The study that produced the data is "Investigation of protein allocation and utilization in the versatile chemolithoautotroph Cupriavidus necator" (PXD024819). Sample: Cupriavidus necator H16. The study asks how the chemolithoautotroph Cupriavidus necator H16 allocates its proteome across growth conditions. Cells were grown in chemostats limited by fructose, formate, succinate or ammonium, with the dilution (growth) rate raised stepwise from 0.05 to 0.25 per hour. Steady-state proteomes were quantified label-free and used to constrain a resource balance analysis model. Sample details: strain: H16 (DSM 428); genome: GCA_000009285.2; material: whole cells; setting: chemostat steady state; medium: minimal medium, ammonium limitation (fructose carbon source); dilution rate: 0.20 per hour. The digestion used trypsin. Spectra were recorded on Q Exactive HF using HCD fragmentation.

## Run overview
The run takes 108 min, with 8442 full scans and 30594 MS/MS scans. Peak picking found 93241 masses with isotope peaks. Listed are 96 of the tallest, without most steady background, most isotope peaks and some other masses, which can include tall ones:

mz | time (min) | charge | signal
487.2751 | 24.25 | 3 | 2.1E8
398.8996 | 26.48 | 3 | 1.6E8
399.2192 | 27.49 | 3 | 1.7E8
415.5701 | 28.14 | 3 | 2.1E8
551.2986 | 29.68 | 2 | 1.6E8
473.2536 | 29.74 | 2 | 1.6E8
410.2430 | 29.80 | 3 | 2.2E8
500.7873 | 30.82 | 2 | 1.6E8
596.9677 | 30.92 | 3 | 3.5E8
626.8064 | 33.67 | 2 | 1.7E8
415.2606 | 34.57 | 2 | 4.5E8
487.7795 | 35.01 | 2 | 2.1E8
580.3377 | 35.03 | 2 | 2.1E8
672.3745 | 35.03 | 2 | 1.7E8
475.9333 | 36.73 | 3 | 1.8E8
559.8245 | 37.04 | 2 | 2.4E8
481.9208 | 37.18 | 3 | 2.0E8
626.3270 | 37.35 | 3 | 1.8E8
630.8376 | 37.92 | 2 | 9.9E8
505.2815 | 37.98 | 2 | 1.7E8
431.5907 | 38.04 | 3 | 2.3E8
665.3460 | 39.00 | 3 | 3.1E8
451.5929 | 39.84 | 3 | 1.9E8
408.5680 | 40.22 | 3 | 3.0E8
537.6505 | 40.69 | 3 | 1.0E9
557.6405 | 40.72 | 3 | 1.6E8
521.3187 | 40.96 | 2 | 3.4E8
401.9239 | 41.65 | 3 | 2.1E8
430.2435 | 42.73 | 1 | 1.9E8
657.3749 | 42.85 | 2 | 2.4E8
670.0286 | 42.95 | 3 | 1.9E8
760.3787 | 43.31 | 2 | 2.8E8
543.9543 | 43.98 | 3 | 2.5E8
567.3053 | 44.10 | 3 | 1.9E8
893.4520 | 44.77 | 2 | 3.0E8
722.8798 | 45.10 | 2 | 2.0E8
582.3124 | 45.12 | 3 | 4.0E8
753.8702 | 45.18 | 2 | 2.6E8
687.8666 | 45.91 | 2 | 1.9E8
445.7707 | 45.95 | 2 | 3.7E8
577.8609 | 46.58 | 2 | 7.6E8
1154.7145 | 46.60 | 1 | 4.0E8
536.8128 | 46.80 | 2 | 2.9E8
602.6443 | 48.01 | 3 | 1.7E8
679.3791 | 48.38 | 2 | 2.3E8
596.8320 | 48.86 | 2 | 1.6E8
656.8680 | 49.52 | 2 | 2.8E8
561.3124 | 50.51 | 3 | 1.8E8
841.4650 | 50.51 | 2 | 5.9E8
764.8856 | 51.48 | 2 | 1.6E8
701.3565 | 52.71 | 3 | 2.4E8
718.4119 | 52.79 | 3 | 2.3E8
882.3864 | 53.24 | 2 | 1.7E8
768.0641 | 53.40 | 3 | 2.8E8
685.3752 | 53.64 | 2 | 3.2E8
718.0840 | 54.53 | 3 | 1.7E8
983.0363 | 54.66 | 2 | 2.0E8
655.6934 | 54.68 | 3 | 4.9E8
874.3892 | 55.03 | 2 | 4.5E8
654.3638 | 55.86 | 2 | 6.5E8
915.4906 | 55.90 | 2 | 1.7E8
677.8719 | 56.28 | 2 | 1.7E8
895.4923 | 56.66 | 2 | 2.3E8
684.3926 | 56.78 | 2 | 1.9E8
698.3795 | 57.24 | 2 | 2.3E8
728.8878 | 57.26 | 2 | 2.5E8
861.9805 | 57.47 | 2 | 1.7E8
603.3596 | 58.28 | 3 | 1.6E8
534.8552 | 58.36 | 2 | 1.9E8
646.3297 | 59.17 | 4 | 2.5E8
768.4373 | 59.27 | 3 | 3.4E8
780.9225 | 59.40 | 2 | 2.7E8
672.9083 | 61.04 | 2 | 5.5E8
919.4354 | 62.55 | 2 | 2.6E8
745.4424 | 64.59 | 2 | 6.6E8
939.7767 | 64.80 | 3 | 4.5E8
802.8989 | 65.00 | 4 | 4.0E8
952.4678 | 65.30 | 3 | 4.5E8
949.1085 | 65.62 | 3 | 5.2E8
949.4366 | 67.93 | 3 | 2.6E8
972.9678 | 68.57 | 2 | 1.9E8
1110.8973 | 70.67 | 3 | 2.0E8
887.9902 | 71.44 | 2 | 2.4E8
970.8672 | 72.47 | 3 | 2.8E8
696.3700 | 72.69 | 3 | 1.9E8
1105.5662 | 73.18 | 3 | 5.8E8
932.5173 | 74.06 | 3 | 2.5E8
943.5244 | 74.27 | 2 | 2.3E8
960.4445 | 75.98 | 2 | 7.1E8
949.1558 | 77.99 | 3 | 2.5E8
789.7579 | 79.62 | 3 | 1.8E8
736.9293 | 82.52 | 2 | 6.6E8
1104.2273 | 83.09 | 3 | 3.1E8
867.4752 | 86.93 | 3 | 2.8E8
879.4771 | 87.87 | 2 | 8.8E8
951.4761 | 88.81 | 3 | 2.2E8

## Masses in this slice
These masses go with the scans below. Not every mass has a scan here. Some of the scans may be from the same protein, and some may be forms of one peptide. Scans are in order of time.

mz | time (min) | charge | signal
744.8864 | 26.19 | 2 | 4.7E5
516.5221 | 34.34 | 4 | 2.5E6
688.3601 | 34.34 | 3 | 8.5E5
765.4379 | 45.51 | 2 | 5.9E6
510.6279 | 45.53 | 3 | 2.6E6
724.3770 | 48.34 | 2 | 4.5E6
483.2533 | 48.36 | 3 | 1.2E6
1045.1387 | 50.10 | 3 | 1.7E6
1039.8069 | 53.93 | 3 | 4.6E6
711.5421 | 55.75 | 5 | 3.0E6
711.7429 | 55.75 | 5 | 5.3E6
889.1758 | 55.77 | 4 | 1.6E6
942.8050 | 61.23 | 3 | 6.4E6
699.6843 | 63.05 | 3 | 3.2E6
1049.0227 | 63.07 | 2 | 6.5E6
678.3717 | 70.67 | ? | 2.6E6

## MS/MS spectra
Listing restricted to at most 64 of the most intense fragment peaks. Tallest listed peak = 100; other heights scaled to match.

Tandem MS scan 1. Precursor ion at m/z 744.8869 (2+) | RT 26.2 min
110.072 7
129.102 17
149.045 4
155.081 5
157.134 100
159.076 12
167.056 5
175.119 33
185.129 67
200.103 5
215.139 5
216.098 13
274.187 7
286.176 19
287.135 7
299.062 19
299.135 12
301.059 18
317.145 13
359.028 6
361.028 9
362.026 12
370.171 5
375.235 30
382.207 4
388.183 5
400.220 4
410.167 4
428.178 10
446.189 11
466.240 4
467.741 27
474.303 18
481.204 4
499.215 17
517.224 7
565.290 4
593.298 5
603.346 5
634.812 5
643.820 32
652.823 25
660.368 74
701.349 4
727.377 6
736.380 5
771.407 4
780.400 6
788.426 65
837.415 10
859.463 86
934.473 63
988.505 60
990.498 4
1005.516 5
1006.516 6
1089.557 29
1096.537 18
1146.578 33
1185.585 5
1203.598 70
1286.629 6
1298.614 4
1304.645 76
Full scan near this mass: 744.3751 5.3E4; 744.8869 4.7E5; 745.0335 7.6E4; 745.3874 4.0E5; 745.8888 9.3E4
Peak labels: 175.119 (y1) | 274.187 (y2) | 375.235 (y3) | 474.303 (y4) | 603.346 (y5) | 660.368 (y6) | 788.426 (y7) | 859.463 (y8) | 988.505 (y9) | 1089.557 (y10) | 1146.578 (y11) | 1203.598 (y12) | 1304.645 (y13) | 652.823 (y13(2+)) | 185.129 (b2) | 286.176 (b3) | 400.220 (b5) | 701.349 (b8) | 771.407 (y7-NH3) | 1185.585 (y12-H2O) | 593.298 (y12-H2O(2+)) | 1286.629 (y13-H2O) | 643.820 (y13-H2O(2+)) | 382.207 (b5-H2O) | 1096.537 (b12-H2O) | 157.134 (a2) | 736.380 (parent-NH3(2+)) | 159.076 (internal-TG) | 200.103 (internal-AQ) | 215.139 (internal-IT) | 216.098 (internal-TGG) | 317.145 (internal-TGGT)
Peptide call: AITGGTEAQGEVTVR
Confidence in the match: 0.99

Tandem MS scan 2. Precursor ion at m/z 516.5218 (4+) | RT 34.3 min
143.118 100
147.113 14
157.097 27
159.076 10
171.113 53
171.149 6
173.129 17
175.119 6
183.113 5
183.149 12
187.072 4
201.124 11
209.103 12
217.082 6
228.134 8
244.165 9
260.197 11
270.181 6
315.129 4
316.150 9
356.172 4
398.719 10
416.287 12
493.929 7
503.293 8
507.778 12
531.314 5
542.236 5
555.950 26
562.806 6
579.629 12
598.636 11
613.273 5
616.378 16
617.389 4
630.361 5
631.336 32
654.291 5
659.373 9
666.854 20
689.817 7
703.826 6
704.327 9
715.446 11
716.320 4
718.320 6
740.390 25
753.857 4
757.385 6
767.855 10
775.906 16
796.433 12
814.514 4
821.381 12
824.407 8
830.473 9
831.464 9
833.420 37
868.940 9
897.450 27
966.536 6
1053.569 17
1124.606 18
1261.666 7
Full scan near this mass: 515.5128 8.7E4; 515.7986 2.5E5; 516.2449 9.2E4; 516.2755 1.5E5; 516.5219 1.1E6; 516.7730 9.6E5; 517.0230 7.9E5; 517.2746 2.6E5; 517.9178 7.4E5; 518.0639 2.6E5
Peak labels: 147.113 (y1) | 260.197 (y2) | 416.287 (y4) | 531.314 (y5) | 659.373 (y6) | 796.433 (y7) | 398.719 (y7(2+)) | 966.536 (y9) | 1053.569 (y10) | 1124.606 (y11) | 562.806 (y11(2+)) | 1261.666 (y12) | 631.336 (y12(2+)) | 666.854 (y13(2+)) | 740.390 (y14(2+)) | 493.929 (y14(3+)) | 775.906 (y15(2+)) | 833.420 (y16(2+)) | 555.950 (y16(3+)) | 868.940 (y17(2+)) | 579.629 (y17(3+)) | 897.450 (y18(2+)) | 598.636 (y18(3+)) | 171.113 (b2) | 270.181 (b3) | 143.118 (a2) | 157.097 (internal-VG) | 159.076 (internal-AS) | 187.072 (internal-AN[Deamidated]) | 209.103 (internal-AH) | 228.134 (internal-VGA) | 315.129 (internal-GAN[Deamidated]A) | 356.172 (internal-FAH)
Peptide call: AVVGAN[Deamidated]AFAHASGIHQDGVLK
Confidence in the match: 0.98

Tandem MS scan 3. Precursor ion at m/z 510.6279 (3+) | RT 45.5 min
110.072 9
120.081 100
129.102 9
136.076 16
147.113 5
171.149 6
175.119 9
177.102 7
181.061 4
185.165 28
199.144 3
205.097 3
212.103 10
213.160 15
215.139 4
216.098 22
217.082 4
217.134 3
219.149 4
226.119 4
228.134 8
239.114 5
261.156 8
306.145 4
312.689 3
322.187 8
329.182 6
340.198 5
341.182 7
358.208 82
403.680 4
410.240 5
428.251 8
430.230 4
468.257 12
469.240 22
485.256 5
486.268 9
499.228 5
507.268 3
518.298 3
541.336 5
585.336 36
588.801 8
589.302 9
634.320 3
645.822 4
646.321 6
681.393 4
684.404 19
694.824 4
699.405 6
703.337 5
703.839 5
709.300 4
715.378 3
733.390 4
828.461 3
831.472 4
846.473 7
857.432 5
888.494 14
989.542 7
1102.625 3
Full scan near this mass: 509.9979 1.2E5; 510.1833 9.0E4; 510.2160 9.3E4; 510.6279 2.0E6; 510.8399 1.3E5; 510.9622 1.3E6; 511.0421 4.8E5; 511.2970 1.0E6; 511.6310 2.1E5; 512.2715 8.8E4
Peak labels: 147.113 (y1) | 261.156 (y2) | 358.208 (y3) | 486.268 (y4) | 585.336 (y5) | 684.404 (y6) | 831.472 (y7) | 888.494 (y8) | 989.542 (y9) | 1102.625 (y10) | 213.160 (b2) | 428.251 (b4) | 541.336 (b5) | 699.405 (b7) | 846.473 (b8) | 129.102 (y1-H2O) | 340.198 (y3-H2O) | 341.182 (y3-NH3) | 468.257 (y4-H2O) | 469.240 (y4-NH3) | 410.240 (b4-H2O) | 681.393 (b7-H2O) | 828.461 (b8-H2O) | 185.165 (a2) | 171.149 (internal-VV-CO) | 177.102 (internal-GF-CO) | 199.144 (internal-VV) | 205.097 (internal-GF) | 212.103 (internal-PN) | 215.139 (internal-IT) | 216.098 (internal-SQ) | 226.119 (internal-QP) | 228.134 (internal-VQ) | 306.145 (internal-TGF) | 329.182 (internal-SQI) | 430.230 (internal-SQIT) | 120.081 (imm. F)
Peptide call: LVSQITGFVVQPNK
Confidence in the match: 0.99

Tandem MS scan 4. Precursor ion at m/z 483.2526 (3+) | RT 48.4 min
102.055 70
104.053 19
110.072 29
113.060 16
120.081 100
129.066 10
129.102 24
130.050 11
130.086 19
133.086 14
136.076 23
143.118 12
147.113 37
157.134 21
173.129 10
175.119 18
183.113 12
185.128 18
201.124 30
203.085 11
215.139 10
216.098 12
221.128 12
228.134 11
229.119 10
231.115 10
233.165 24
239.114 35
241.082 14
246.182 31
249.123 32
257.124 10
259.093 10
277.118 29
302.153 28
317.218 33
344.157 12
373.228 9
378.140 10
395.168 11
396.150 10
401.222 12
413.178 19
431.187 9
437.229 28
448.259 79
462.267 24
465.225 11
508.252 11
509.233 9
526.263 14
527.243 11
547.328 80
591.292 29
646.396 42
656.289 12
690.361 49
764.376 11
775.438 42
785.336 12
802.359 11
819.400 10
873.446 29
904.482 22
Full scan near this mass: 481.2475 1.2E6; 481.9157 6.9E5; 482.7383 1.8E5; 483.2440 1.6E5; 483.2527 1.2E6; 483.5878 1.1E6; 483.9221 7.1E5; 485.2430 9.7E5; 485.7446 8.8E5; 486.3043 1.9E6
Peak labels: 147.113 (y1) | 246.182 (y2) | 317.218 (y3) | 448.259 (y4) | 547.328 (y5) | 646.396 (y6) | 775.438 (y7) | 904.482 (y8) | 129.066 (b2) | 344.157 (b4) | 431.187 (b5) | 802.359 (b8) | 129.102 (y1-H2O) | 130.086 (y1-NH3) | 413.178 (b5-H2O) | 526.263 (b6-H2O) | 527.243 (b6-NH3) | 656.289 (b7-NH3) | 785.336 (b8-NH3) | 302.153 (internal-VMA) | 401.222 (internal-VVMA) | 102.055 (imm. E) | 104.053 (imm. M)
Peptide call: AGNTSLEEVVMAVK
Confidence in the match: 0.99

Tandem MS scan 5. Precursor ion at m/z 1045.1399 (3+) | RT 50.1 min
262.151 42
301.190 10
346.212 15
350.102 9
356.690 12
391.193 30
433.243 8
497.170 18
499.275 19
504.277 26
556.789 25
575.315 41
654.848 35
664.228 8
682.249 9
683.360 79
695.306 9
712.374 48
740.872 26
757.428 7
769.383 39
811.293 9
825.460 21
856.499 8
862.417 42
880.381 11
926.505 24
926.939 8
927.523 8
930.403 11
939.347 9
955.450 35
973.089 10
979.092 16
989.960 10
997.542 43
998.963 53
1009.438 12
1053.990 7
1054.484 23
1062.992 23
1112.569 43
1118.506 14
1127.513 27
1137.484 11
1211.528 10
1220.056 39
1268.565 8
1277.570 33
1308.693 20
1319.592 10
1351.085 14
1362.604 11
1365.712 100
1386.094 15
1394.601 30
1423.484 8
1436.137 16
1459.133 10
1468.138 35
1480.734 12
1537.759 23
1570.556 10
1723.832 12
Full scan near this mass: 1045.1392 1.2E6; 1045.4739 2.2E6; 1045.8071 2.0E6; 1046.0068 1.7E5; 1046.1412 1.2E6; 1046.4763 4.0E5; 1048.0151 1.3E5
Peak labels: 262.151 (y2) | 391.193 (y3) | 504.277 (y4) | 575.315 (y5) | 712.374 (y6) | 356.690 (y6(2+)) | 825.460 (y7) | 926.505 (y8) | 997.542 (y9) | 499.275 (y9(2+)) | 1112.569 (y10) | 556.789 (y10(2+)) | 1308.693 (y12) | 654.848 (y12(2+)) | 1365.712 (y13) | 683.360 (y13(2+)) | 1480.734 (y14) | 740.872 (y14(2+)) | 1537.759 (y15) | 769.383 (y15(2+)) | 1723.832 (y17) | 862.417 (y17(2+)) | 926.939 (y18(2+)) | 955.450 (y19(2+)) | 998.963 (y20(2+)) | 1062.992 (y21(2+)) | 1127.513 (y22(2+)) | 1220.056 (y24(2+)) | 1277.570 (y25(2+)) | 1351.085 (y26(2+)) | 1394.601 (y27(2+)) | 1468.138 (y28(2+)) | 979.092 (y28(3+)) | 346.212 (b3) | 433.243 (b4) | 695.306 (b6) | 880.381 (b8) | 1009.438 (b9) | 1137.484 (b10) | 989.960 (y20-H2O(2+)) | 1053.990 (y21-H2O(2+)) | 1054.484 (y21-NH3(2+)) | 1118.506 (y22-H2O(2+)) | 1268.565 (y25-H2O(2+)) | 1362.604 (y27-CH4SO(2+)) | 1386.094 (y27-NH3(2+)) | 1436.137 (y28-CH4SO(2+)) | 1459.133 (y28-H2O(2+)) | 350.102 (internal-SM[Oxidation]D) | 497.170 (internal-FSM[Oxidation]D)
Peptide call: VVFSM[Oxidation]DGQEQSGEGEGN[Deamidated]GPVDATLHAIESR
Confidence in the match: 0.99

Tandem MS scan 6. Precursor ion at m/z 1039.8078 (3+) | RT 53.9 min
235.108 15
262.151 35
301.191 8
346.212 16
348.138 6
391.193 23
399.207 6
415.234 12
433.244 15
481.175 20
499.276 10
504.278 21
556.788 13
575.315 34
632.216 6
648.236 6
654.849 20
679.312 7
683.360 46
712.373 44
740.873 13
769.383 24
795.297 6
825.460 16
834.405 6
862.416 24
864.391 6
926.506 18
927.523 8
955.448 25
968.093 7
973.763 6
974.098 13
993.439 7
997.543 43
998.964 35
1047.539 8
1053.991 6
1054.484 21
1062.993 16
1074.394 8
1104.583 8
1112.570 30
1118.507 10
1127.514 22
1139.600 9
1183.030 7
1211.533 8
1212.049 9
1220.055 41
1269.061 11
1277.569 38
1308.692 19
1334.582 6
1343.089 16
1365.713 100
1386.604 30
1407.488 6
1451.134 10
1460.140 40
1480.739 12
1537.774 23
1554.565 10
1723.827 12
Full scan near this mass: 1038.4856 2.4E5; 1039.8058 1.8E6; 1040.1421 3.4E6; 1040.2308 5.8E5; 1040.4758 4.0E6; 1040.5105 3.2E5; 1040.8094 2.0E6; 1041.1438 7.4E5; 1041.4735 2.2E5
Relative to scan 5, the neutral mass is about 16.00 Da lighter. Shared peaks include that scan's y17, y17(2+), y19(2+), y20(2+), y21(2+), y22(2+), y24(2+) and y25(2+). Shifted by that mass, divided by the ion's charge: scan 5's b6 to 679.312, b8 to 864.391, b9 to 993.439, y26(2+) to 1343.089, y27(2+) to 1386.604.
Peak labels: 262.151 (y2) | 391.193 (y3) | 504.278 (y4) | 575.315 (y5) | 712.373 (y6) | 825.460 (y7) | 926.506 (y8) | 997.543 (y9) | 499.276 (y9(2+)) | 1112.570 (y10) | 556.788 (y10(2+)) | 1308.692 (y12) | 654.849 (y12(2+)) | 1365.713 (y13) | 683.360 (y13(2+)) | 1480.739 (y14) | 740.873 (y14(2+)) | 1537.774 (y15) | 769.383 (y15(2+)) | 1723.827 (y17) | 862.416 (y17(2+)) | 955.448 (y19(2+)) | 998.964 (y20(2+)) | 1062.993 (y21(2+)) | 1127.514 (y22(2+)) | 1220.055 (y24(2+)) | 1277.569 (y25(2+)) | 1343.089 (y26(2+)) | 1386.604 (y27(2+)) | 1460.140 (y28(2+)) | 973.763 (y28(3+)) | 346.212 (b3) | 433.244 (b4) | 679.312 (b6) | 864.391 (b8) | 993.439 (b9) | 1053.991 (y21-H2O(2+)) | 1054.484 (y21-NH3(2+)) | 1118.507 (y22-H2O(2+)) | 1183.030 (y23-NH3(2+)) | 1211.533 (y24-NH3(2+)) | 1269.061 (y25-NH3(2+)) | 1334.582 (y26-NH3(2+)) | 1451.134 (y28-H2O(2+)) | 415.234 (b4-H2O) | 235.108 (internal-FS) | 481.175 (internal-FSMD) | 974.098 (y28(3+) isotope)
Peptide call: VVFSMDGQEQSGEGEGN[Deamidated]GPVDATLHAIESR
Confidence in the match: 0.99

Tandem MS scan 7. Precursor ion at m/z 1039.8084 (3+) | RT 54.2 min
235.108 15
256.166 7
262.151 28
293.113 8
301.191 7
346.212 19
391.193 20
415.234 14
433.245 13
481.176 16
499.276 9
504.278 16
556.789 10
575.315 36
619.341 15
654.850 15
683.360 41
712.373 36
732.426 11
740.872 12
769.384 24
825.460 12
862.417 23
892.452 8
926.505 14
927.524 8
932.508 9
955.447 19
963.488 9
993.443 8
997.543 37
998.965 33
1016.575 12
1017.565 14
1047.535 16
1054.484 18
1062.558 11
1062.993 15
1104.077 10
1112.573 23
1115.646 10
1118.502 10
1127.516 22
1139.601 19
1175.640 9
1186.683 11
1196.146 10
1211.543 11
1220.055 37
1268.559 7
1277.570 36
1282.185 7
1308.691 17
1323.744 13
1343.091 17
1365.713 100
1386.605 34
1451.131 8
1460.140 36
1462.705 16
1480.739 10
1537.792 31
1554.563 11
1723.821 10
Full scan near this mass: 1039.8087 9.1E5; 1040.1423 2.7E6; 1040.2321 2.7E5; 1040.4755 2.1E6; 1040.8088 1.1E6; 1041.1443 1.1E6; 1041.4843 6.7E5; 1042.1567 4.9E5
The same precursor as scan 6 and at about the same time. Recurring here: that scan's y20(2+), y21(2+), y22(2+), y24(2+), y25(2+), y26(2+), y27(2+) and y28(2+).
Peak labels: 262.151 (y2) | 391.193 (y3) | 504.278 (y4) | 575.315 (y5) | 712.373 (y6) | 825.460 (y7) | 926.505 (y8) | 997.543 (y9) | 499.276 (y9(2+)) | 1112.573 (y10) | 556.789 (y10(2+)) | 1308.691 (y12) | 654.850 (y12(2+)) | 1365.713 (y13) | 683.360 (y13(2+)) | 1480.739 (y14) | 740.872 (y14(2+)) | 769.384 (y15(2+)) | 1723.821 (y17) | 862.417 (y17(2+)) | 955.447 (y19(2+)) | 998.965 (y20(2+)) | 1062.993 (y21(2+)) | 1127.516 (y22(2+)) | 1220.055 (y24(2+)) | 1277.570 (y25(2+)) | 1343.091 (y26(2+)) | 1386.605 (y27(2+)) | 1460.140 (y28(2+)) | 346.212 (b3) | 433.245 (b4) | 993.443 (b9) | 1054.484 (y21-NH3(2+)) | 1118.502 (y22-H2O(2+)) | 1211.543 (y24-NH3(2+)) | 1268.559 (y25-H2O(2+)) | 1451.131 (y28-H2O(2+)) | 415.234 (b4-H2O) | 235.108 (internal-FS) | 481.176 (internal-FSMD)
Peptide call: VVFSMDGQEQSGEGEGN[Deamidated]GPVDATLHAIESR
Confidence in the match: 0.99

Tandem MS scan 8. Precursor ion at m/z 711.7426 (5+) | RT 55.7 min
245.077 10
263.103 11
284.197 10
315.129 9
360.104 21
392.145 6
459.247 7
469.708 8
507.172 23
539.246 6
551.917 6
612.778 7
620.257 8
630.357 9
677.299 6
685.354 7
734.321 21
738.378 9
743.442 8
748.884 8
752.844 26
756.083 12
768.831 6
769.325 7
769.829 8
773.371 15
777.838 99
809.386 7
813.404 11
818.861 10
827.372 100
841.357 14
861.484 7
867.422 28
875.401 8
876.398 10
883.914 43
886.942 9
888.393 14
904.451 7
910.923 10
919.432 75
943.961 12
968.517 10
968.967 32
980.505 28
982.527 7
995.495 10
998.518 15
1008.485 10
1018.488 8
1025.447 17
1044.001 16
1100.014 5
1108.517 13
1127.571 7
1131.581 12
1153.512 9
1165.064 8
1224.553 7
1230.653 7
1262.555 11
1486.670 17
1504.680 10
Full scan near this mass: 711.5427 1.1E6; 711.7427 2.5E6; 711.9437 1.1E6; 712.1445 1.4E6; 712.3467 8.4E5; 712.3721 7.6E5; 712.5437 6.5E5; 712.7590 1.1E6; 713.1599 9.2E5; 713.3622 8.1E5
Peak labels: 459.247 (y3) | 773.371 (y6) | 888.393 (y7) | 1025.447 (y8) | 1153.512 (y9) | 1224.553 (y10) | 612.778 (y10(2+)) | 677.299 (y11(2+)) | 734.321 (y12(2+)) | 777.838 (y13(2+)) | 827.372 (y14(2+)) | 551.917 (y14(3+)) | 883.914 (y15(2+)) | 919.432 (y16(2+)) | 968.967 (y17(2+)) | 685.354 (b6) | 998.518 (b9) | 1504.680 (b13) | 752.844 (b13(2+)) | 809.386 (b14(2+)) | 768.831 (y13-H2O(2+)) | 769.325 (y13-NH3(2+)) | 818.861 (y14-NH3(2+)) | 875.401 (y15-NH3(2+)) | 910.923 (y16-NH3(2+)) | 539.246 (b5-H2O) | 738.378 (b7-H2O) | 867.422 (b8-H2O) | 980.505 (b9-H2O) | 1127.571 (b10-H2O) | 1486.670 (b13-H2O) | 245.077 (internal-DE) | 263.103 (internal-FD) | 284.197 (internal-IVA) | 315.129 (internal-ADQ) | 360.104 (internal-DED) | 392.145 (internal-FDE) | 507.172 (internal-FDED) | 769.829 (y13-NH3(2+) isotope)
Peptide call: ELADQKAEIFDEDIVAIVSNEAQHDANEHFR at M+1
Confidence in the match: 0.99

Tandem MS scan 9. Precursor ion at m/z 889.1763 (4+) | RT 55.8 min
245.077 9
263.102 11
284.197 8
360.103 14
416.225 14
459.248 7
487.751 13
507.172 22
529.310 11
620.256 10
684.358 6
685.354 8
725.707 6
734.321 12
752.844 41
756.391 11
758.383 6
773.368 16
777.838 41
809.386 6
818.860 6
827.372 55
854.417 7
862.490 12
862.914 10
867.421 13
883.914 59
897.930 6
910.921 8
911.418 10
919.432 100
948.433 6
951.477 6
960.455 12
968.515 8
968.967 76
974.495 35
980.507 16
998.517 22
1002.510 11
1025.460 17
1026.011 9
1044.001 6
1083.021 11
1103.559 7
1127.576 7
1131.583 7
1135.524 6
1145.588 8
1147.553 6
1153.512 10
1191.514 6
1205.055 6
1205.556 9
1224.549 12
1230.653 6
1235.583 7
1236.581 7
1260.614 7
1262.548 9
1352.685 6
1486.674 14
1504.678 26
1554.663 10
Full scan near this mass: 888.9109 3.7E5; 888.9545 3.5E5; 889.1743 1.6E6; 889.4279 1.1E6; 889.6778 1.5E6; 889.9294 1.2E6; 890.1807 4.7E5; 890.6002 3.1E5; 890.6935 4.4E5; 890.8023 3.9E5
Peak labels: 459.248 (y3) | 773.368 (y6) | 1025.460 (y8) | 1153.512 (y9) | 1224.549 (y10) | 734.321 (y12(2+)) | 1554.663 (y13) | 777.838 (y13(2+)) | 827.372 (y14(2+)) | 883.914 (y15(2+)) | 919.432 (y16(2+)) | 968.967 (y17(2+)) | 1083.021 (y19(2+)) | 1147.553 (y20(2+)) | 1205.055 (y21(2+)) | 685.354 (b6) | 756.391 (b7) | 998.517 (b9) | 1145.588 (b10) | 1260.614 (b11) | 1504.678 (b13) | 752.844 (b13(2+)) | 809.386 (b14(2+)) | 818.860 (y14-NH3(2+)) | 910.921 (y16-NH3(2+)) | 960.455 (y17-NH3(2+)) | 867.421 (b8-H2O) | 980.507 (b9-H2O) | 1127.576 (b10-H2O) | 1486.674 (b13-H2O) | 245.077 (internal-DE) | 263.102 (internal-FD) | 284.197 (internal-IVA) | 360.103 (internal-DED) | 507.172 (internal-FDED) | 911.418 (y16-NH3(2+) isotope) | 1205.556 (y21(2+) isotope)
Peptide call: ELADQKAEIFDEDIVAIVSNEAQHDANEHFR
Confidence in the match: 0.99

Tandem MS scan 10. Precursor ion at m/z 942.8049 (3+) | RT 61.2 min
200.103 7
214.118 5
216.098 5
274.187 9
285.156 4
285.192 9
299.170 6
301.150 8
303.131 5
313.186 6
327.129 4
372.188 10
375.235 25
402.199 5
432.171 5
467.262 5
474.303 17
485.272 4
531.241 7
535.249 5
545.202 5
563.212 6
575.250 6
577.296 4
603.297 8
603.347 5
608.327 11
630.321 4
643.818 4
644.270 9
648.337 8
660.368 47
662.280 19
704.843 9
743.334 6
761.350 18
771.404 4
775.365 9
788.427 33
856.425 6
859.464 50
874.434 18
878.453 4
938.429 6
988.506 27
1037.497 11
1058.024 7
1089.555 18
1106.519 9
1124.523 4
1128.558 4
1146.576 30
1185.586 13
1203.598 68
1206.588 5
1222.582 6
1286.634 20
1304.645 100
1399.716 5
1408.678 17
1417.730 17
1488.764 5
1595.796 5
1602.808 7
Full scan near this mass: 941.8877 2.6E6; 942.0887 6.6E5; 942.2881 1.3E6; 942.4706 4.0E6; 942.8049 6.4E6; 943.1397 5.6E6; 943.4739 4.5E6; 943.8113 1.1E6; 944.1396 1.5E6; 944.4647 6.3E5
Peak labels: 274.187 (y2) | 375.235 (y3) | 474.303 (y4) | 603.347 (y5) | 660.368 (y6) | 788.427 (y7) | 859.464 (y8) | 988.506 (y9) | 1089.555 (y10) | 1146.576 (y11) | 1203.598 (y12) | 1304.645 (y13) | 1417.730 (y14) | 1488.764 (y15) | 1602.808 (y16) | 402.199 (b5) | 531.241 (b6) | 662.280 (b7) | 761.350 (b8) | 874.434 (b9) | 1037.497 (b10) | 1124.523 (b11) | 1408.678 (b14) | 771.404 (y7-NH3) | 1128.558 (y11-H2O) | 1185.586 (y12-H2O) | 1286.634 (y13-H2O) | 643.818 (y13-H2O(2+)) | 1399.716 (y14-H2O) | 644.270 (b7-H2O) | 743.334 (b8-H2O) | 856.425 (b9-H2O) | 1106.519 (b11-H2O) | 200.103 (internal-AQ) | 214.118 (internal-VN) | 216.098 (internal-SGA) | 285.156 (internal-VNA) | 299.170 (internal-NAI) | 301.150 (internal-SVN) | 303.131 (internal-SSGA) | 372.188 (internal-SVNA)
Peptide call: VSSGAEMVLYSVNAITGGTEAQGEVTVR at M+1
Confidence in the match: 0.99

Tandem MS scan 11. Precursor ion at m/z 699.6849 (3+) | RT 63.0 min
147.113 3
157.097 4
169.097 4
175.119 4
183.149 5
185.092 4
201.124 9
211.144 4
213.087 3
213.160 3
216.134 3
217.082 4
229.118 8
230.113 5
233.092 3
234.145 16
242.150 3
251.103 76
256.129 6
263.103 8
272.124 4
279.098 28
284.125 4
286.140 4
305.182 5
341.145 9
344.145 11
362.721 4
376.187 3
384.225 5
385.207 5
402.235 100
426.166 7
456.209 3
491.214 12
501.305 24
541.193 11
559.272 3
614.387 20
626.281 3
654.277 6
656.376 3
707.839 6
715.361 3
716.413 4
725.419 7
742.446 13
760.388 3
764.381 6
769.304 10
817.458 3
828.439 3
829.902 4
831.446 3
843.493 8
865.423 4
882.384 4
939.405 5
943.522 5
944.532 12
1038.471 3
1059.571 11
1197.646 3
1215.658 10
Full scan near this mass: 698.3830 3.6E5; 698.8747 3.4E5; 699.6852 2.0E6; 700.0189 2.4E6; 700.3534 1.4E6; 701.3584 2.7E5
Peak labels: 147.113 (y1) | 234.145 (y2) | 305.182 (y3) | 402.235 (y4) | 501.305 (y5) | 614.387 (y6) | 742.446 (y7) | 843.493 (y8) | 944.532 (y9) | 1059.571 (y10) | 1215.658 (y12) | 279.098 (b2) | 426.166 (b3) | 541.193 (b4) | 654.277 (b5) | 769.304 (b6) | 882.384 (b7) | 939.405 (b8) | 1038.471 (b9) | 216.134 (y2-H2O) | 384.225 (y4-H2O) | 385.207 (y4-NH3) | 242.150 (y5-H2O(2+)) | 725.419 (y7-NH3) | 362.721 (y7-H2O(2+)) | 1197.646 (y12-H2O) | 251.103 (a2) | 626.281 (a5) | 157.097 (internal-GV) | 169.097 (internal-PA) | 201.124 (internal-DL-CO) | 213.160 (internal-IV) | 217.082 (internal-DT) | 229.118 (internal-DL) | 230.113 (internal-TQ) | 256.129 (internal-PAS) | 263.103 (internal-FD) | 272.124 (internal-GVD) | 286.140 (internal-DIG) | 344.145 (internal-DLD) | 376.187 (internal-FDL) | 491.214 (internal-FDLD)
Peptide call: DYFDLDIGVDTTQIVPASK
Confidence in the match: 0.99

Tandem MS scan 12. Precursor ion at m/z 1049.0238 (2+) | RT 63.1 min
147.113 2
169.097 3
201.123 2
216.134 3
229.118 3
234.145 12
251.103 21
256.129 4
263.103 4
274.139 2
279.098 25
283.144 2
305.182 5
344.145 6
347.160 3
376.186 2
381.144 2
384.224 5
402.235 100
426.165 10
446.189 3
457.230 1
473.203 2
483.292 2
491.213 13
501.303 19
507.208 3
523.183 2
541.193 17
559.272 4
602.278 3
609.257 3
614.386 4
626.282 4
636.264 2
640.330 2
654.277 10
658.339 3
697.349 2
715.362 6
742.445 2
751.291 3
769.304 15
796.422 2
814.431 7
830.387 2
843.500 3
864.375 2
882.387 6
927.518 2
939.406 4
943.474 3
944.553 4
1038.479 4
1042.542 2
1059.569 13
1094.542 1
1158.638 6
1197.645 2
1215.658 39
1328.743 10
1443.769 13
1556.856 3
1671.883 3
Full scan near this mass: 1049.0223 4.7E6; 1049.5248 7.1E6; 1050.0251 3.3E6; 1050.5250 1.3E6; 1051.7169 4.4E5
Same neutral mass as scan 11, at another charge and at about the same time. Recurring here: that scan's y3, y4, y5, y6, y7, y8, y10 and y12.
Peak labels: 147.113 (y1) | 234.145 (y2) | 305.182 (y3) | 402.235 (y4) | 501.303 (y5) | 614.386 (y6) | 742.445 (y7) | 843.500 (y8) | 1059.569 (y10) | 1158.638 (y11) | 1215.658 (y12) | 1328.743 (y13) | 1443.769 (y14) | 1556.856 (y15) | 1671.883 (y16) | 279.098 (b2) | 426.165 (b3) | 541.193 (b4) | 654.277 (b5) | 769.304 (b6) | 882.387 (b7) | 939.406 (b8) | 1038.479 (b9) | 216.134 (y2-H2O) | 384.224 (y4-H2O) | 483.292 (y5-H2O) | 927.518 (y9-NH3) | 1042.542 (y10-NH3) | 1197.645 (y12-H2O) | 523.183 (b4-H2O) | 636.264 (b5-H2O) | 751.291 (b6-H2O) | 864.375 (b7-H2O) | 251.103 (a2) | 626.282 (a5) | 169.097 (internal-PA) | 201.123 (internal-DL-CO) | 229.118 (internal-DL) | 256.129 (internal-PAS) | 263.103 (internal-FD) | 344.145 (internal-DLD) | 376.186 (internal-FDL) | 446.189 (internal-DTTQ) | 457.230 (internal-DLDI) | 491.213 (internal-FDLD)
Peptide call: DYFDLDIGVDTTQIVPASK
Confidence in the match: 0.99

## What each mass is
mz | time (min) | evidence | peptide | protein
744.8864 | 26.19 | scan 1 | AITGGTEAQGEVTVR | leuA
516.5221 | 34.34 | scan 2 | AVVGAN[Deamidated]AFAHASGIHQDGVLK | leuA
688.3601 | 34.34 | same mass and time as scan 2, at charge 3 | AVVGAN[Deamidated]AFAHASGIHQDGVLK | leuA
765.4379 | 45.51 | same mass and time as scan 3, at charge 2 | LVSQITGFVVQPNK | leuA
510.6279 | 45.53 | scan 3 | LVSQITGFVVQPNK | leuA
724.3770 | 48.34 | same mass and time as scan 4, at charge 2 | AGNTSLEEVVMAVK | leuA
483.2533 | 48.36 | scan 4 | AGNTSLEEVVMAVK | leuA
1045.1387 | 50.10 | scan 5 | VVFSM[Oxidation]DGQEQSGEGEGN[Deamidated]GPVDATLHAIESR | leuA
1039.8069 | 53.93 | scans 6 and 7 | VVFSMDGQEQSGEGEGN[Deamidated]GPVDATLHAIESR | leuA
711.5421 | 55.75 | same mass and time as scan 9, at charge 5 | ELADQKAEIFDEDIVAIVSNEAQHDANEHFR | leuA
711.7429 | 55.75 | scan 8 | ELADQKAEIFDEDIVAIVSNEAQHDANEHFR at M+1 | leuA
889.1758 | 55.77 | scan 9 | ELADQKAEIFDEDIVAIVSNEAQHDANEHFR | leuA
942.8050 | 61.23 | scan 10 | VSSGAEMVLYSVNAITGGTEAQGEVTVR at M+1 | leuA
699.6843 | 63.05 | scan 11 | DYFDLDIGVDTTQIVPASK | leuA
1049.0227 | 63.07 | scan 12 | DYFDLDIGVDTTQIVPASK | leuA
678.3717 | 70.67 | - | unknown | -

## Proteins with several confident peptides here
- Scans 1, 2, 3, 4, 5, 6, 7, 8, 9, 10, 11 and 12: 8 peptides of 2-isopropylmalate synthase (leuA, Q0KCT8). These scans cover residues 237-250, 254-307, 364-394 and 412-469 of its 513 residues.